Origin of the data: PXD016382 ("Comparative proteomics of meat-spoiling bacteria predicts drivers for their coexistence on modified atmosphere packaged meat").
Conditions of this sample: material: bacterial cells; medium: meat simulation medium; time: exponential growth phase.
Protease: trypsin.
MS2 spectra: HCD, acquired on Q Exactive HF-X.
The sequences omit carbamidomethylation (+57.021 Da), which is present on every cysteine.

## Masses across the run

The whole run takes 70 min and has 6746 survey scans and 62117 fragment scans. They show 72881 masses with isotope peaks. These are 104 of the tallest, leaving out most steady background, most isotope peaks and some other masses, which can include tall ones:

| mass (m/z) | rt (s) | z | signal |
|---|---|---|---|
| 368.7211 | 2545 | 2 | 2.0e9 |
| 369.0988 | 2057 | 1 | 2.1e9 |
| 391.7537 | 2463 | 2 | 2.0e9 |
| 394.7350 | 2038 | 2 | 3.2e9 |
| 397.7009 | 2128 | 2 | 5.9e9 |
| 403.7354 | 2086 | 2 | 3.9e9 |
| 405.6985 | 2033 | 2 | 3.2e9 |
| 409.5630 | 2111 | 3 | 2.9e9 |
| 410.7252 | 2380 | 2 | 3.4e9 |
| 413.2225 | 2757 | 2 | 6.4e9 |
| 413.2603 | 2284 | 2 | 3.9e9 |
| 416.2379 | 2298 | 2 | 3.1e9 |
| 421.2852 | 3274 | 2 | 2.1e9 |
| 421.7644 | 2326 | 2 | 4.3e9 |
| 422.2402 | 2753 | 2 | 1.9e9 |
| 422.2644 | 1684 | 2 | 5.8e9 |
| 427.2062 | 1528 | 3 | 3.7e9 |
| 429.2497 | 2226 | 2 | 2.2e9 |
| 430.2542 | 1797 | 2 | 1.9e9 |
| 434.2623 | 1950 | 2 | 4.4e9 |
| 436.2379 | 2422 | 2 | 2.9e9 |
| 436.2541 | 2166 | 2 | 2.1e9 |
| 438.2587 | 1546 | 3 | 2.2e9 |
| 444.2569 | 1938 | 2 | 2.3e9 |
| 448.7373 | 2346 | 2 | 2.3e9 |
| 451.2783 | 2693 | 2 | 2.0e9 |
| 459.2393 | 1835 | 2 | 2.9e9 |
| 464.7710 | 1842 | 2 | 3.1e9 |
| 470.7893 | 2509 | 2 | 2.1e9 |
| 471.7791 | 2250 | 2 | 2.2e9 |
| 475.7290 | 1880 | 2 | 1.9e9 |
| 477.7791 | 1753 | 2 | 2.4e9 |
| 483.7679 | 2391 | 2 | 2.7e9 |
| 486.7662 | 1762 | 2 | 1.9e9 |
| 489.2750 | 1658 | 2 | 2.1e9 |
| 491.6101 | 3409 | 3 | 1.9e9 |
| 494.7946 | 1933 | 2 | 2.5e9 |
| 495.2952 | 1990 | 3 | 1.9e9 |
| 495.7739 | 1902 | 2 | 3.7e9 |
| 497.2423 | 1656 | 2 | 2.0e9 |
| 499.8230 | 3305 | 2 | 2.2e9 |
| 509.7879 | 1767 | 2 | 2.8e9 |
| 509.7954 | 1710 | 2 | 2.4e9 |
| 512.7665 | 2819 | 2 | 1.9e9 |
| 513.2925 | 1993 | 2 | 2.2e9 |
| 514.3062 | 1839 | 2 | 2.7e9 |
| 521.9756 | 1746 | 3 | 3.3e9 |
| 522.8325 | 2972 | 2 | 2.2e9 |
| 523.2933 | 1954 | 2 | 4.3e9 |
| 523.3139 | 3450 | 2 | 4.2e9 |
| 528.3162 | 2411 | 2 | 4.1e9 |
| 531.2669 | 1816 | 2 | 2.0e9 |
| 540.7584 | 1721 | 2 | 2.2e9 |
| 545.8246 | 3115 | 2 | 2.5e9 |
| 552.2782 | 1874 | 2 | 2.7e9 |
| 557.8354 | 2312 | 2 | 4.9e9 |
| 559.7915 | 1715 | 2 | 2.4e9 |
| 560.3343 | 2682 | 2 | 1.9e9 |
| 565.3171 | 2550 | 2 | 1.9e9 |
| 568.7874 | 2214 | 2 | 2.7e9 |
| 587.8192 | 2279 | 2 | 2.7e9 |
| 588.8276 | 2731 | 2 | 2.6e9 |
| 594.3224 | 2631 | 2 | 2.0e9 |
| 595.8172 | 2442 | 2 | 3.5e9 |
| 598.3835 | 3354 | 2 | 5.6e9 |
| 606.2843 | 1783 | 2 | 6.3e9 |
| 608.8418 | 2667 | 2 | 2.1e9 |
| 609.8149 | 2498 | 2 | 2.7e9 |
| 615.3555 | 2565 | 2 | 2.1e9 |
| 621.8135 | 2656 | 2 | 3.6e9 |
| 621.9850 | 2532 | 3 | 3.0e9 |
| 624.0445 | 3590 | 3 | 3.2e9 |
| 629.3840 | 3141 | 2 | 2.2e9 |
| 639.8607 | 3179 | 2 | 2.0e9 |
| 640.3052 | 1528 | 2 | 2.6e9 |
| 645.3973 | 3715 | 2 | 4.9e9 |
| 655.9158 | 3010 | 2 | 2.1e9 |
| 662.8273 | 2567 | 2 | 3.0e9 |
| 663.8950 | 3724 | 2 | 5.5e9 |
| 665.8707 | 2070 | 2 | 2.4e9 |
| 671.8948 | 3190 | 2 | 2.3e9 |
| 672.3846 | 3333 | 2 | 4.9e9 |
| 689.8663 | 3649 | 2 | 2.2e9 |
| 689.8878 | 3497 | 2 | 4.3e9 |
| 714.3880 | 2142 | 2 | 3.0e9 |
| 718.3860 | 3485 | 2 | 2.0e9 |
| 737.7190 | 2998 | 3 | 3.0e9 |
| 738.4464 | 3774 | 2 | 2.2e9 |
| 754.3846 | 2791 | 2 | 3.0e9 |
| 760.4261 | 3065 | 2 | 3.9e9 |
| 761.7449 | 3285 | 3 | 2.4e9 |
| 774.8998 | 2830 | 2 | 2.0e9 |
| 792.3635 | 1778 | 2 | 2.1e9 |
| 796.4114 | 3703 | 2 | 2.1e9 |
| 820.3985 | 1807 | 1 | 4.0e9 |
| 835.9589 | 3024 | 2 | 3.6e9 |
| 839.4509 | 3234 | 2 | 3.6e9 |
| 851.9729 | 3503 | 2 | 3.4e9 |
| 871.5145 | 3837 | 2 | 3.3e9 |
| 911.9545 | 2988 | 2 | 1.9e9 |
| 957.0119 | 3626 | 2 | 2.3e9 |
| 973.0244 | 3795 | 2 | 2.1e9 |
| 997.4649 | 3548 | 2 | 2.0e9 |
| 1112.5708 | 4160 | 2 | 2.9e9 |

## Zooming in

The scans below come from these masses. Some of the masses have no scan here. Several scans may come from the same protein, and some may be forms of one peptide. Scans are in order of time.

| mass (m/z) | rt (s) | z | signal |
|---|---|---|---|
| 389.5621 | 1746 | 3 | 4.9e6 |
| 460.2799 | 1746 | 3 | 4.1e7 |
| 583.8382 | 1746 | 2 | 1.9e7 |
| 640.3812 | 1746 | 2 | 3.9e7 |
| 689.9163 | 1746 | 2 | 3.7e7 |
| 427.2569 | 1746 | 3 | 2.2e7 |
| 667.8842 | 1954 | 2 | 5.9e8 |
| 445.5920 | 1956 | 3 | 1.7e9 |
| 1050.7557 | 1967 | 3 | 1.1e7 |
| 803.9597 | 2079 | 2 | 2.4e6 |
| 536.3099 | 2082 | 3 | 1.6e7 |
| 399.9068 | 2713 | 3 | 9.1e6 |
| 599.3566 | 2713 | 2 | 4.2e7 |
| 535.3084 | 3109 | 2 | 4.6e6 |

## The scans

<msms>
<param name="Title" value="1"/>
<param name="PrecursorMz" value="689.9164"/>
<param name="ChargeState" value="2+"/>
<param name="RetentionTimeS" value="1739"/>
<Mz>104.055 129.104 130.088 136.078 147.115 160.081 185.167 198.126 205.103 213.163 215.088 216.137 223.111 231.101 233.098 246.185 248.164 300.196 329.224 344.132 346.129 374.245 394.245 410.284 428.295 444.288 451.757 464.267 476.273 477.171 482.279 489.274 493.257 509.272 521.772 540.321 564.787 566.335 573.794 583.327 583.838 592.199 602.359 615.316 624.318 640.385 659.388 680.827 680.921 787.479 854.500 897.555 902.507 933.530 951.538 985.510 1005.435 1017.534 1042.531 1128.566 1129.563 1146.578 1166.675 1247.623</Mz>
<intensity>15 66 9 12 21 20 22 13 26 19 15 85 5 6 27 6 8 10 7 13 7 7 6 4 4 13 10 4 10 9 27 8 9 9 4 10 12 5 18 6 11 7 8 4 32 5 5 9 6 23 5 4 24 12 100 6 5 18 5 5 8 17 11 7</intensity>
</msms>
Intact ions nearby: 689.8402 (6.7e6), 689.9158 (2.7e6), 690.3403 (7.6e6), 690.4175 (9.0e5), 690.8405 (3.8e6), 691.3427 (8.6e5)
Candidate: VLSKPGTITPHTK
Match confidence: 99%
Assigned peaks: {"y1": 147.115, "y2": 248.164, "y4": 482.279, "y5": 583.327, "y9": 951.538, "y9^2": 476.273, "y10^2": 540.321, "y11": 1166.675, "y11^2": 583.838, "y12^2": 640.385, "b2": 213.163, "b3": 300.196, "b4": 428.295, "b9": 897.555, "b11^2": 566.335, "y1-H2O": 129.104, "y1-NH3": 130.088, "y4-H2O": 464.267, "y9-H2O": 933.530, "b4-H2O": 410.284, "a2": 185.167, "internal-LSK": 329.224}

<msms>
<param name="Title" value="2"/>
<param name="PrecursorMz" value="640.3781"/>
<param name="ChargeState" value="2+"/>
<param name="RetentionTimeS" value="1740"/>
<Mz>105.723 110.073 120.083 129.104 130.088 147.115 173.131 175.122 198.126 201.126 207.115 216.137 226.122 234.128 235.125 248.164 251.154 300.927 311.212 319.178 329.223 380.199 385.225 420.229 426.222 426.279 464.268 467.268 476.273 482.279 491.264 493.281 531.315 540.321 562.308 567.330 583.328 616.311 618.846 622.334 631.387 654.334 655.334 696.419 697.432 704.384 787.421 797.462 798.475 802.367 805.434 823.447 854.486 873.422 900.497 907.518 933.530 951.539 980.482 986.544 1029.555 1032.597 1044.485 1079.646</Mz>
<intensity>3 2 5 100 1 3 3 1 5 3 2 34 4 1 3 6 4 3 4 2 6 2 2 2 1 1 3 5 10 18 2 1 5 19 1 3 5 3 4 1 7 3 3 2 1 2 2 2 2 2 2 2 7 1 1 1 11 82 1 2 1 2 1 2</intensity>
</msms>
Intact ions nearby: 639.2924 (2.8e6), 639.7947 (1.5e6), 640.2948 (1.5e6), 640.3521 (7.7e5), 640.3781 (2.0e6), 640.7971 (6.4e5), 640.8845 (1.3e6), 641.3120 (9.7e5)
Compared with scan 1, the neutral mass is about 99.08 Da lighter. The two peak together, so the shorter may have broken off the longer in the ion source. Shared peaks include scan 1's y1, y2, y4, y5, y9, y9^2 and y10^2. Shifted by that mass: scan 1's b3 to 201.126 (b2 here), b4 to 329.223 (b3 here), b9 to 798.475 (b8 here).
Candidate: LSKPGTITPHTK
Match confidence: 99%
Assigned peaks: {"y1": 147.115, "y2": 248.164, "y3": 385.225, "y4": 482.279, "y5": 583.328, "y6": 696.419, "y7": 797.462, "y8": 854.486, "y9": 951.539, "y9^2": 476.273, "y10^2": 540.321, "b2": 201.126, "b3": 329.223, "b4": 426.279, "b7": 697.432, "b8": 798.475, "b10": 1032.597, "b11^2": 567.330, "y1-H2O": 129.104, "y1-NH3": 130.088, "y4-H2O": 464.268, "y9-H2O": 933.530, "y9-H2O^2": 467.268, "y10-H2O^2": 531.315, "b3-H2O": 311.212, "a2": 173.131, "internal-SK-H2O": 198.126, "internal-SK": 216.137, "internal-PH": 235.125, "immonium H": 110.073}

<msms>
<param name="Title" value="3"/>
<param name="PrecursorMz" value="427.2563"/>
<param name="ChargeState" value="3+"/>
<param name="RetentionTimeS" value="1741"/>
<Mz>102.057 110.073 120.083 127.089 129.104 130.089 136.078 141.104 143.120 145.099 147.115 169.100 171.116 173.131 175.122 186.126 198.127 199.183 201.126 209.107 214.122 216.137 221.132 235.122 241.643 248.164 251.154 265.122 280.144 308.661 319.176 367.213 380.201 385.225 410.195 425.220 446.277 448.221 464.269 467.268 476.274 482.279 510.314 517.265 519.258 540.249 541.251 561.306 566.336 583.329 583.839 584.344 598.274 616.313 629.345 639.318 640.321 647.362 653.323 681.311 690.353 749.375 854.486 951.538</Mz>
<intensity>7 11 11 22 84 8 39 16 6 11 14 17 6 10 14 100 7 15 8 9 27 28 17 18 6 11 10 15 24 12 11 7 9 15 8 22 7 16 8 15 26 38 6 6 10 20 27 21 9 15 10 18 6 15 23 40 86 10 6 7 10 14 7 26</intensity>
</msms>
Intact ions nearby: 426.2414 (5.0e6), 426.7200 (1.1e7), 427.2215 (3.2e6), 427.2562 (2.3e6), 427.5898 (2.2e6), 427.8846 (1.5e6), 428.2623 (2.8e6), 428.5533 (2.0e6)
The same neutral mass as scan 2, at another charge and at about the same time. Shared peaks include that scan's y1, y2, y3, y4, y5, y8, y9 and y9^2.
Candidate: LSKPGTITPHTK
Match confidence: 99%
Assigned peaks: {"y1": 147.115, "y2": 248.164, "y3": 385.225, "y4": 482.279, "y4^2": 241.643, "y5": 583.329, "y8": 854.486, "y9": 951.538, "y9^2": 476.274, "y11^2": 583.839, "b2": 201.126, "b6": 584.344, "y1-H2O": 129.104, "y1-NH3": 130.089, "y3-H2O": 367.213, "y4-H2O": 464.269, "y9-H2O^2": 467.268, "b6-H2O": 566.336, "a2": 173.131, "immonium H": 110.073}

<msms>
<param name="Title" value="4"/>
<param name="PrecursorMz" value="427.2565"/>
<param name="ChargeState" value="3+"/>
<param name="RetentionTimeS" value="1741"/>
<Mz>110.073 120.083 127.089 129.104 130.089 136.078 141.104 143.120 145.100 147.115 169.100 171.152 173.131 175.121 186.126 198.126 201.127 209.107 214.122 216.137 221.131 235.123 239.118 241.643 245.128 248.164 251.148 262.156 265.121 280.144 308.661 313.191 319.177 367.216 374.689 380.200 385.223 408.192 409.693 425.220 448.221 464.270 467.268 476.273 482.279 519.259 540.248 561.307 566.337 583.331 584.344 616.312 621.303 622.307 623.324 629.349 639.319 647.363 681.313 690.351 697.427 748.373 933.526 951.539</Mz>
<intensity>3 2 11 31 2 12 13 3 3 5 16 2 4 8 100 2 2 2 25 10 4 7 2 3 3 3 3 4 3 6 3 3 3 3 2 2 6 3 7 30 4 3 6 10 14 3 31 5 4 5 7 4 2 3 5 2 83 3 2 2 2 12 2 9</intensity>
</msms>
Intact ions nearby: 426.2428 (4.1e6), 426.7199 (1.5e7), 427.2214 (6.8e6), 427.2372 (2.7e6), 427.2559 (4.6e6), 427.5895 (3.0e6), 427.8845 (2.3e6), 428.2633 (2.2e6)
The same precursor as scan 3 and at about the same time. Shared peaks include scan 3's y1, y2, y3, y4, y4^2, y5, y9 and y9^2.
Candidate: LSKPGTITPHTK
Match confidence: 99%
Assigned peaks: {"y1": 147.115, "y2": 248.164, "y3": 385.223, "y4": 482.279, "y4^2": 241.643, "y5": 583.331, "y9": 951.539, "y9^2": 476.273, "b2": 201.127, "b6": 584.344, "b7": 697.427, "y1-H2O": 129.104, "y1-NH3": 130.089, "y3-H2O": 367.216, "y4-H2O": 464.270, "y9-H2O": 933.526, "y9-H2O^2": 467.268, "b6-H2O": 566.337, "a2": 173.131, "immonium H": 110.073}

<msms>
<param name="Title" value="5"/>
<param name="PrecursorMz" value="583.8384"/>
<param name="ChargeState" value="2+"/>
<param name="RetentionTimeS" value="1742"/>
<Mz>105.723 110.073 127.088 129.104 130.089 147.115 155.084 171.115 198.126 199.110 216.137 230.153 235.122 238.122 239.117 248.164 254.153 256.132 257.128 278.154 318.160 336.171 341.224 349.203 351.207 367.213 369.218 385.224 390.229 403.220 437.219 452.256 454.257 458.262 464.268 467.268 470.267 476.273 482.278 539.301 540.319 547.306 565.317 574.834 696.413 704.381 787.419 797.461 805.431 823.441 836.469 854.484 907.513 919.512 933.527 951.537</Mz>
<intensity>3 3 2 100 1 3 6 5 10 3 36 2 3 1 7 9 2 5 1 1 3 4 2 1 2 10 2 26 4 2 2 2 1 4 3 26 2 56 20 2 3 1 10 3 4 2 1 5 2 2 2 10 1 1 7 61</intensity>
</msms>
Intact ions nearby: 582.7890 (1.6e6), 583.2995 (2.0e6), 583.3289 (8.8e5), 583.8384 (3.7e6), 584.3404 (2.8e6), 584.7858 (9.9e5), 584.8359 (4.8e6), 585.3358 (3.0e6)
Relative to scan 2, this peptide measures about 113.08 Da lighter. The two peak together, so the shorter may have broken off the longer in the ion source. Shared peaks include that scan's y3, y4, y6, y7, y8, y9, y9^2 and y10^2. Shifted by that mass: that scan's b3 to 216.137 (b2 here), b10 to 919.512 (b9 here).
Candidate: SKPGTITPHTK
Match confidence: 99%
Assigned peaks: {"y1": 147.115, "y2": 248.164, "y3": 385.224, "y4": 482.278, "y6": 696.413, "y7": 797.461, "y8": 854.484, "y9": 951.537, "y9^2": 476.273, "y10^2": 540.319, "b2": 216.137, "b9": 919.512, "y1-H2O": 129.104, "y1-NH3": 130.089, "y2-H2O": 230.153, "y3-H2O": 367.213, "y4-H2O": 464.268, "y5-H2O": 565.317, "y7-H2O^2": 390.229, "y8-H2O": 836.469, "y9-H2O": 933.527, "y9-H2O^2": 467.268, "b2-H2O": 198.126, "b2-NH3": 199.110, "p-H2O^2": 574.834, "internal-PG-CO": 127.088, "internal-PG": 155.084, "internal-PH": 235.122, "internal-PGT-H2O": 238.122, "internal-HT": 239.117, "internal-PGT": 256.132, "internal-TPH-H2O": 318.160, "internal-TPH": 336.171, "internal-PGTI": 369.218, "internal-TPHT": 437.219, "internal-PGTIT": 470.267, "immonium H": 110.073}

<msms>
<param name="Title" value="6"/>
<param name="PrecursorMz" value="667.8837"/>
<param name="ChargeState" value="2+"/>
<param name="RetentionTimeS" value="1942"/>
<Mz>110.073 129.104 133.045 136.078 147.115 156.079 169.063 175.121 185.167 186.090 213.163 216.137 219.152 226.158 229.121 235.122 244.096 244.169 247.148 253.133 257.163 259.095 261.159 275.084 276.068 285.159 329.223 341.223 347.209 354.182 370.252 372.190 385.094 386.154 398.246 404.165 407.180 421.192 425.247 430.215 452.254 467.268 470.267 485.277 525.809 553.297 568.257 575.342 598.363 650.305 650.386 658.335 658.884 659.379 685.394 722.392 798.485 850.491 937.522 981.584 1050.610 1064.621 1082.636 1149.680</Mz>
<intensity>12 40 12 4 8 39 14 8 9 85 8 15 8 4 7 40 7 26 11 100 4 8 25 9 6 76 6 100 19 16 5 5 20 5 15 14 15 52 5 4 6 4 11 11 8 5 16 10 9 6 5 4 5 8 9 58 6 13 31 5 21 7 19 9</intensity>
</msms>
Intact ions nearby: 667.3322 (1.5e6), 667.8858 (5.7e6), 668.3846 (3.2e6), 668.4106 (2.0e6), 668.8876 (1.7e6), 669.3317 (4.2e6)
Candidate: GQVLSKPGTITPH
Match confidence: 99%
Assigned peaks: {"y1": 156.079, "y2": 253.133, "y3": 354.182, "y4": 467.268, "y7": 722.392, "y8": 850.491, "y9": 937.522, "y10": 1050.610, "y10^2": 525.809, "y11": 1149.680, "y11^2": 575.342, "b2": 186.090, "b3": 285.159, "b4": 398.246, "b5": 485.277, "b10": 981.584, "b11": 1082.636, "y2-H2O": 235.122, "b2-NH3": 169.063, "b7-NH3^2": 347.209, "b11-H2O": 1064.621, "a3": 257.163, "a4": 370.252, "p-H2O^2": 658.884, "internal-VL-CO": 185.167, "internal-VL": 213.163, "internal-SK": 216.137, "internal-KP": 226.158, "internal-LSK": 329.223, "internal-QVL": 341.223, "internal-PGTIT": 470.267, "immonium H": 110.073}

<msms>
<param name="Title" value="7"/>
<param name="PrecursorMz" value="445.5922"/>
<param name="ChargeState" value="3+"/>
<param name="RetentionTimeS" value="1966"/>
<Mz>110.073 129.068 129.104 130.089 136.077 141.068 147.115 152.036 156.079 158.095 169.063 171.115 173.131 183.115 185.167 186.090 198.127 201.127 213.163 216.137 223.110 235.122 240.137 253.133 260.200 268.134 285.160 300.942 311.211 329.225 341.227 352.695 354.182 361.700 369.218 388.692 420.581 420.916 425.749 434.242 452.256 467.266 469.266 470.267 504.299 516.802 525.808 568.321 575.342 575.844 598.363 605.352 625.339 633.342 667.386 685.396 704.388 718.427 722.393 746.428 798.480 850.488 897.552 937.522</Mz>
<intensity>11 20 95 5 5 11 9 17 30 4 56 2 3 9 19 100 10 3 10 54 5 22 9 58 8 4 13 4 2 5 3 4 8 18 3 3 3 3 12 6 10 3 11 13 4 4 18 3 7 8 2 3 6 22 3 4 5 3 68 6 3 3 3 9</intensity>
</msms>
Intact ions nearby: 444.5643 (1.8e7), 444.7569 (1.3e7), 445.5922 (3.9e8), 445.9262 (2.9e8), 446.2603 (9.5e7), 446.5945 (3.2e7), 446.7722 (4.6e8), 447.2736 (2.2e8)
Same neutral mass as scan 6, in a different charge state and at about the same time. The peaks in common include scan 6's y2, y3, y4, y7, y8, y9, y10^2 and y11^2.
Candidate: GQVLSKPGTITPH
Match confidence: 99%
Assigned peaks: {"y1": 156.079, "y2": 253.133, "y3": 354.182, "y4": 467.266, "y5": 568.321, "y6": 625.339, "y7": 722.393, "y7^2": 361.700, "y8": 850.488, "y8^2": 425.749, "y9": 937.522, "y9^2": 469.266, "y10^2": 525.808, "y11^2": 575.342, "b2": 186.090, "b3": 285.160, "y2-H2O": 235.122, "y7-H2O": 704.388, "y7-H2O^2": 352.695, "y10-H2O^2": 516.802, "b2-NH3": 169.063, "b3-NH3": 268.134, "a2": 158.095, "internal-LS-CO": 173.131, "internal-LS-H2O": 183.115, "internal-VL-CO": 185.167, "internal-SK-H2O": 198.127, "internal-LS": 201.127, "internal-VL": 213.163, "internal-SK": 216.137, "internal-LSK-H2O": 311.211, "internal-LSK": 329.225, "internal-PGTI": 369.218, "internal-PGTIT": 470.267, "immonium H": 110.073, "y11^2 13C": 575.844}

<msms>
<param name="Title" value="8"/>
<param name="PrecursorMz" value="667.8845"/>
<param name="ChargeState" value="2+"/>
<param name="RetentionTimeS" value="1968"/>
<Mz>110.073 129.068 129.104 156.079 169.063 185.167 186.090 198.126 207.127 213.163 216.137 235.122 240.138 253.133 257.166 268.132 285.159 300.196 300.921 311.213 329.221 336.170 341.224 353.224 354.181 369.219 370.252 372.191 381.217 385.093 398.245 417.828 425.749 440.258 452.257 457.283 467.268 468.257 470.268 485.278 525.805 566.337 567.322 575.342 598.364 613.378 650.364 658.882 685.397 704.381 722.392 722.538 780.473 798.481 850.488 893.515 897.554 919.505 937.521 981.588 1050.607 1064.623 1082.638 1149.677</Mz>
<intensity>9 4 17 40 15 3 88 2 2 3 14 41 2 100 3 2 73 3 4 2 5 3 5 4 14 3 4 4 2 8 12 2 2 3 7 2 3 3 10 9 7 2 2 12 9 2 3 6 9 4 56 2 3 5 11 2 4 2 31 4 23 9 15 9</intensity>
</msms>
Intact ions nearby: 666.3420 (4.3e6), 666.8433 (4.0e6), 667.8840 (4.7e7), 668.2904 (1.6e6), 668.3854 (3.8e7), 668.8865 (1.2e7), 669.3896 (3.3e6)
Same neutral mass as scan 7, in a different charge state and at about the same time. Recurring here: that scan's y3, y4, y7, y8, y8^2, y9, y10^2 and y11^2.
Candidate: GQVLSKPGTITPH
Match confidence: 99%
Assigned peaks: {"y1": 156.079, "y2": 253.133, "y3": 354.181, "y4": 467.268, "y7": 722.392, "y8": 850.488, "y8^2": 425.749, "y9": 937.521, "y10": 1050.607, "y10^2": 525.805, "y11": 1149.677, "y11^2": 575.342, "b2": 186.090, "b3": 285.159, "b4": 398.245, "b5": 485.278, "b6": 613.378, "b10": 981.588, "b11": 1082.638, "y2-H2O": 235.122, "y3-H2O": 336.170, "y7-H2O": 704.381, "y9-H2O": 919.505, "y11-H2O^2": 566.337, "b2-NH3": 169.063, "b3-NH3": 268.132, "b4-NH3": 381.217, "b11-H2O": 1064.623, "a3": 257.166, "a4": 370.252, "a5": 457.283, "p-H2O^2": 658.882, "internal-VL-CO": 185.167, "internal-SK-H2O": 198.126, "internal-VL": 213.163, "internal-SK": 216.137, "internal-VLS": 300.196, "internal-LSK-H2O": 311.213, "internal-LSK": 329.221, "internal-QVL": 341.224, "internal-PGTI": 369.219, "internal-PGTIT": 470.268, "internal-PGTITP": 567.322, "immonium H": 110.073}

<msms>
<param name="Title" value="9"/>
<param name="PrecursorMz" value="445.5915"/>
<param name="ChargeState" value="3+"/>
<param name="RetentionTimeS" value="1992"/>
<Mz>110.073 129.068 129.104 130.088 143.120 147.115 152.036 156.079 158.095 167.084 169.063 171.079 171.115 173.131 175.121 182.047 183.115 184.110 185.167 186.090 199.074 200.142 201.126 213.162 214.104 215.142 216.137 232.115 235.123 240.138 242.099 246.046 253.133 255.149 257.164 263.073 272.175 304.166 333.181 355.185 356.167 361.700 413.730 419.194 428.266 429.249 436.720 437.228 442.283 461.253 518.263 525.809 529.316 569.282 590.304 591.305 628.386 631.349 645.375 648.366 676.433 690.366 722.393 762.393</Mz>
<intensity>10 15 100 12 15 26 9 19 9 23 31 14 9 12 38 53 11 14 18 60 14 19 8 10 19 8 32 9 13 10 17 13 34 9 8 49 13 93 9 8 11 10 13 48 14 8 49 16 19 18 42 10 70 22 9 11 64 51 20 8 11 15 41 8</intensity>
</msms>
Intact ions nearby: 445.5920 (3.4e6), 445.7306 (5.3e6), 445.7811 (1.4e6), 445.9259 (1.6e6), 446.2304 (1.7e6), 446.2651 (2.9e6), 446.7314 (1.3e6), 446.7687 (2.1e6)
The same neutral mass as scan 6, at another charge. Recurring here: that scan's b2, y1, y2, y7 and y10^2.
Candidate: GQVLSKPGTITPH
Match confidence: 75%
Assigned peaks: {"y1": 156.079, "y2": 253.133, "y7": 722.393, "y7^2": 361.700, "y10^2": 525.809, "b2": 186.090, "y2-H2O": 235.123, "y6-H2O^2": 304.166, "b2-NH3": 169.063, "a2": 158.095, "a3": 257.164, "immonium H": 110.073}

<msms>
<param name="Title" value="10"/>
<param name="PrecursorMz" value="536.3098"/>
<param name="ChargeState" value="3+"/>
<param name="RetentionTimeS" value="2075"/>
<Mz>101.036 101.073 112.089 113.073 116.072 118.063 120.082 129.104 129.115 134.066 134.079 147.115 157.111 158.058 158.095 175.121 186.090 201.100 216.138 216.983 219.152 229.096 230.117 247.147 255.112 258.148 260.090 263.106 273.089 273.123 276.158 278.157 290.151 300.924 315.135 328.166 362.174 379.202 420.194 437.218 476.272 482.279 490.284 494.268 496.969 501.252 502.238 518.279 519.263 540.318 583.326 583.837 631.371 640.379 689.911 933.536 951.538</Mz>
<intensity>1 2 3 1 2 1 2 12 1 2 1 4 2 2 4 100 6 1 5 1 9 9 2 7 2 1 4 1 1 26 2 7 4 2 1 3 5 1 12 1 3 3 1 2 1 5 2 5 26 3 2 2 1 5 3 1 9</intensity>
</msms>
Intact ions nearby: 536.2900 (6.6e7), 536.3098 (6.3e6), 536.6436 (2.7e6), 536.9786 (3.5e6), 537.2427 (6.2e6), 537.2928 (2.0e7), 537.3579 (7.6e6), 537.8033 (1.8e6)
Against scan 1, this peptide measures about 228.09 Da heavier. The peaks in common include that scan's y1, y4, y5, y9, y9^2, y10^2, y11^2 and y12^2.
Candidate: [+43.0058]-GQVLSKPGTITPHTK
Match confidence: 85%
Assigned peaks: {"y1": 147.115, "y4": 482.279, "y5": 583.326, "y9": 951.538, "y9^2": 476.272, "y10^2": 540.318, "y11^2": 583.837, "y12^2": 640.379, "y13^2": 689.911, "b1": 101.036, "b2": 229.096, "b3": 328.166, "y1-H2O": 129.104, "y2-NH3^2": 116.072, "y12-H2O^2": 631.371, "a2": 201.100, "immonium Q": 101.073}

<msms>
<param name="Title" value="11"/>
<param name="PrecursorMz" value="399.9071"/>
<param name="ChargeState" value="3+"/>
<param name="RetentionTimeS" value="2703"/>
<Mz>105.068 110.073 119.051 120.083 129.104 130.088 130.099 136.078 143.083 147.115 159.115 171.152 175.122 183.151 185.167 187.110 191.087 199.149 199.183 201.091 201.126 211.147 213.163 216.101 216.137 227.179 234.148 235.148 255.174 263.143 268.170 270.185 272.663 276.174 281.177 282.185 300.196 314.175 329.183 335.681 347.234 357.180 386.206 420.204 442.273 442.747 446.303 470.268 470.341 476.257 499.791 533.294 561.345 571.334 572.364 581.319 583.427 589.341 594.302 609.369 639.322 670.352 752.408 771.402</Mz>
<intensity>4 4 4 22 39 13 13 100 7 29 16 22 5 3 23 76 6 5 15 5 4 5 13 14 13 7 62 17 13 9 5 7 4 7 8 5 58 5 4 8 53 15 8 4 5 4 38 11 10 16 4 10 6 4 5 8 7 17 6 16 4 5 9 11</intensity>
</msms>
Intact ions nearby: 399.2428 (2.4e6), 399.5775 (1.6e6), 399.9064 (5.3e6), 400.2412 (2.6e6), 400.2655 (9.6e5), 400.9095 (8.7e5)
Candidate: FKAEIYVLSK
Match confidence: 99%
Assigned peaks: {"y1": 147.115, "y2": 234.148, "y3": 347.234, "y4": 446.303, "y5": 609.369, "b2": 276.174, "b4": 476.257, "b5": 589.341, "b6": 752.408, "y1-H2O": 129.104, "y1-NH3": 130.088, "y2-H2O": 216.137, "b5-H2O": 571.334, "a5": 561.345, "internal-VL-CO": 185.167, "internal-AE": 201.091, "internal-LS": 201.126, "internal-VL": 213.163, "internal-YV-CO": 235.148, "internal-YV": 263.143, "internal-VLS-H2O": 282.185, "internal-VLS": 300.196, "internal-AEI": 314.175, "internal-KAEI": 442.273, "immonium F": 120.083, "immonium Y": 136.078}

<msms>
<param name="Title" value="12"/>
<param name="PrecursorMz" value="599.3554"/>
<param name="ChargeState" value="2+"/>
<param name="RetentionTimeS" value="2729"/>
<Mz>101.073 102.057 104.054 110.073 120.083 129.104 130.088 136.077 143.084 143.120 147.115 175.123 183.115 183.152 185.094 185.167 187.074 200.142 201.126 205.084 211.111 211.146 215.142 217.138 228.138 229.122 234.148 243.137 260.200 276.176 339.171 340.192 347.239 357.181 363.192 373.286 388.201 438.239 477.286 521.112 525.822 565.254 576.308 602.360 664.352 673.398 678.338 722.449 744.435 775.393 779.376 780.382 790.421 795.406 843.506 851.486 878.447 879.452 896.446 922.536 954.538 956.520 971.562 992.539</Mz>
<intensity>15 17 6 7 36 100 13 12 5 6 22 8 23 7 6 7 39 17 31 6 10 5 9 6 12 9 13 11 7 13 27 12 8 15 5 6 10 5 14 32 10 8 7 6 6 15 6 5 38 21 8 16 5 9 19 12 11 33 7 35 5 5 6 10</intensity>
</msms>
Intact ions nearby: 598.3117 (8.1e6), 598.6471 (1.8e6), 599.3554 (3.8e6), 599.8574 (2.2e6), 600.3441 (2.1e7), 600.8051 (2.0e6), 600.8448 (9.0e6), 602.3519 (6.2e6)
Same neutral mass as scan 11, at another charge and at about the same time. The peaks in common include scan 11's b2, y1, y2 and y3.
Candidate: FKAEIYVLSK
Match confidence: 99%
Assigned peaks: {"y1": 147.115, "y2": 234.148, "y3": 347.239, "y6": 722.449, "y7": 851.486, "y8": 922.536, "y9^2": 525.822, "b2": 276.176, "y1-H2O": 129.104, "y1-NH3": 130.088, "immonium E": 102.057, "immonium F": 120.083, "immonium Y": 136.077}
Likely also present: EVQVAANDLLK, charge 2, m/z 600.34; its peaks: b2 229.122, y2 260.200, b3 357.181, y3 373.286, y5 602.360, y6 673.398, y7 744.435, y8 843.506, y9 971.562

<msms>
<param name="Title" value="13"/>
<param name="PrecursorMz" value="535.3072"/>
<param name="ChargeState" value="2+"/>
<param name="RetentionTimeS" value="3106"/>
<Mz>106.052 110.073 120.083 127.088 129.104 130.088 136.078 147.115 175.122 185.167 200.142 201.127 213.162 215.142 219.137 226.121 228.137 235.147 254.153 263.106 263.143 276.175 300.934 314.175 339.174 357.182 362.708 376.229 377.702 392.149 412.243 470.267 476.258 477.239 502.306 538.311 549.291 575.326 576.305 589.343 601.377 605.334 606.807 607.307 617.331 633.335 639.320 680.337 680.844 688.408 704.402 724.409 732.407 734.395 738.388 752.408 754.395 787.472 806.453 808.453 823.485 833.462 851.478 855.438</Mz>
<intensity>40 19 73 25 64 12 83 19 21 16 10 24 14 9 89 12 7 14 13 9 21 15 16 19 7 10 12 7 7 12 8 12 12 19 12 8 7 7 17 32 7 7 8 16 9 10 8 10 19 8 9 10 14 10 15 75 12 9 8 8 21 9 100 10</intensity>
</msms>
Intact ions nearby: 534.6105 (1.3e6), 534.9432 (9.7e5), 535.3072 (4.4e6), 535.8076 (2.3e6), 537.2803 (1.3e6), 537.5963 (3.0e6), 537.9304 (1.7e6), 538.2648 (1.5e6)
Compared with scan 12, the neutral mass is about 128.10 Da lighter. Recurring here: that scan's b2. Shifted by that mass: that scan's y2 to 106.052 (y1 here), y3 to 219.137 (y2 here).
Candidate: FKAEIYVLS
Match confidence: 99%
Assigned peaks: {"y1": 106.052, "y2": 219.137, "b2": 276.175, "b4": 476.258, "b5": 589.343, "b6": 752.408, "b7": 851.478, "y2-H2O": 201.127, "b6-H2O": 734.395, "b7-H2O": 833.462, "a6": 724.409, "a7": 823.485, "internal-VL-CO": 185.167, "internal-KA": 200.142, "internal-VL": 213.162, "internal-YV-CO": 235.147, "internal-YV": 263.143, "internal-AEI": 314.175, "internal-IYV": 376.229, "internal-AEIY": 477.239, "immonium F": 120.083, "immonium Y": 136.078}

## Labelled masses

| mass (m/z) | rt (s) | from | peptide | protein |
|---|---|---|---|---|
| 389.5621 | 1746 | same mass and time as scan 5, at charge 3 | SKPGTITPHTK | tuf |
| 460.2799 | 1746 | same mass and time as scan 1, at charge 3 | VLSKPGTITPHTK | tuf |
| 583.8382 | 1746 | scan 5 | SKPGTITPHTK | tuf |
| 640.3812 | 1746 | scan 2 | LSKPGTITPHTK | tuf |
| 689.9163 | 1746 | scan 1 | VLSKPGTITPHTK | tuf |
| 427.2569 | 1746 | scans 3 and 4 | LSKPGTITPHTK | tuf |
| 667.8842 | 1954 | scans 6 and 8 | GQVLSKPGTITPH | tuf |
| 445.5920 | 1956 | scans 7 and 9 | GQVLSKPGTITPH | tuf |
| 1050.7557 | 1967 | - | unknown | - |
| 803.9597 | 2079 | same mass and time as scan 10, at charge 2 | [+43.0058]-GQVLSKPGTITPHTK | tuf |
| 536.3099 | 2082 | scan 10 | [+43.0058]-GQVLSKPGTITPHTK | tuf |
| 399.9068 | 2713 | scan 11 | FKAEIYVLSK | tuf |
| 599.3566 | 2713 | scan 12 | FKAEIYVLSK | tuf |
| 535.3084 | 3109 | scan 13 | FKAEIYVLS | tuf |

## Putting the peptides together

- Scans 1, 2, 3, 4, 5, 6, 7, 8, 10, 11, 12 and 13: 7 peptides of Elongation factor Tu (tuf, A0A2R7ZTT3). These scans cover residues 291-315 of its 395 residues. Scan 9 may belong here too.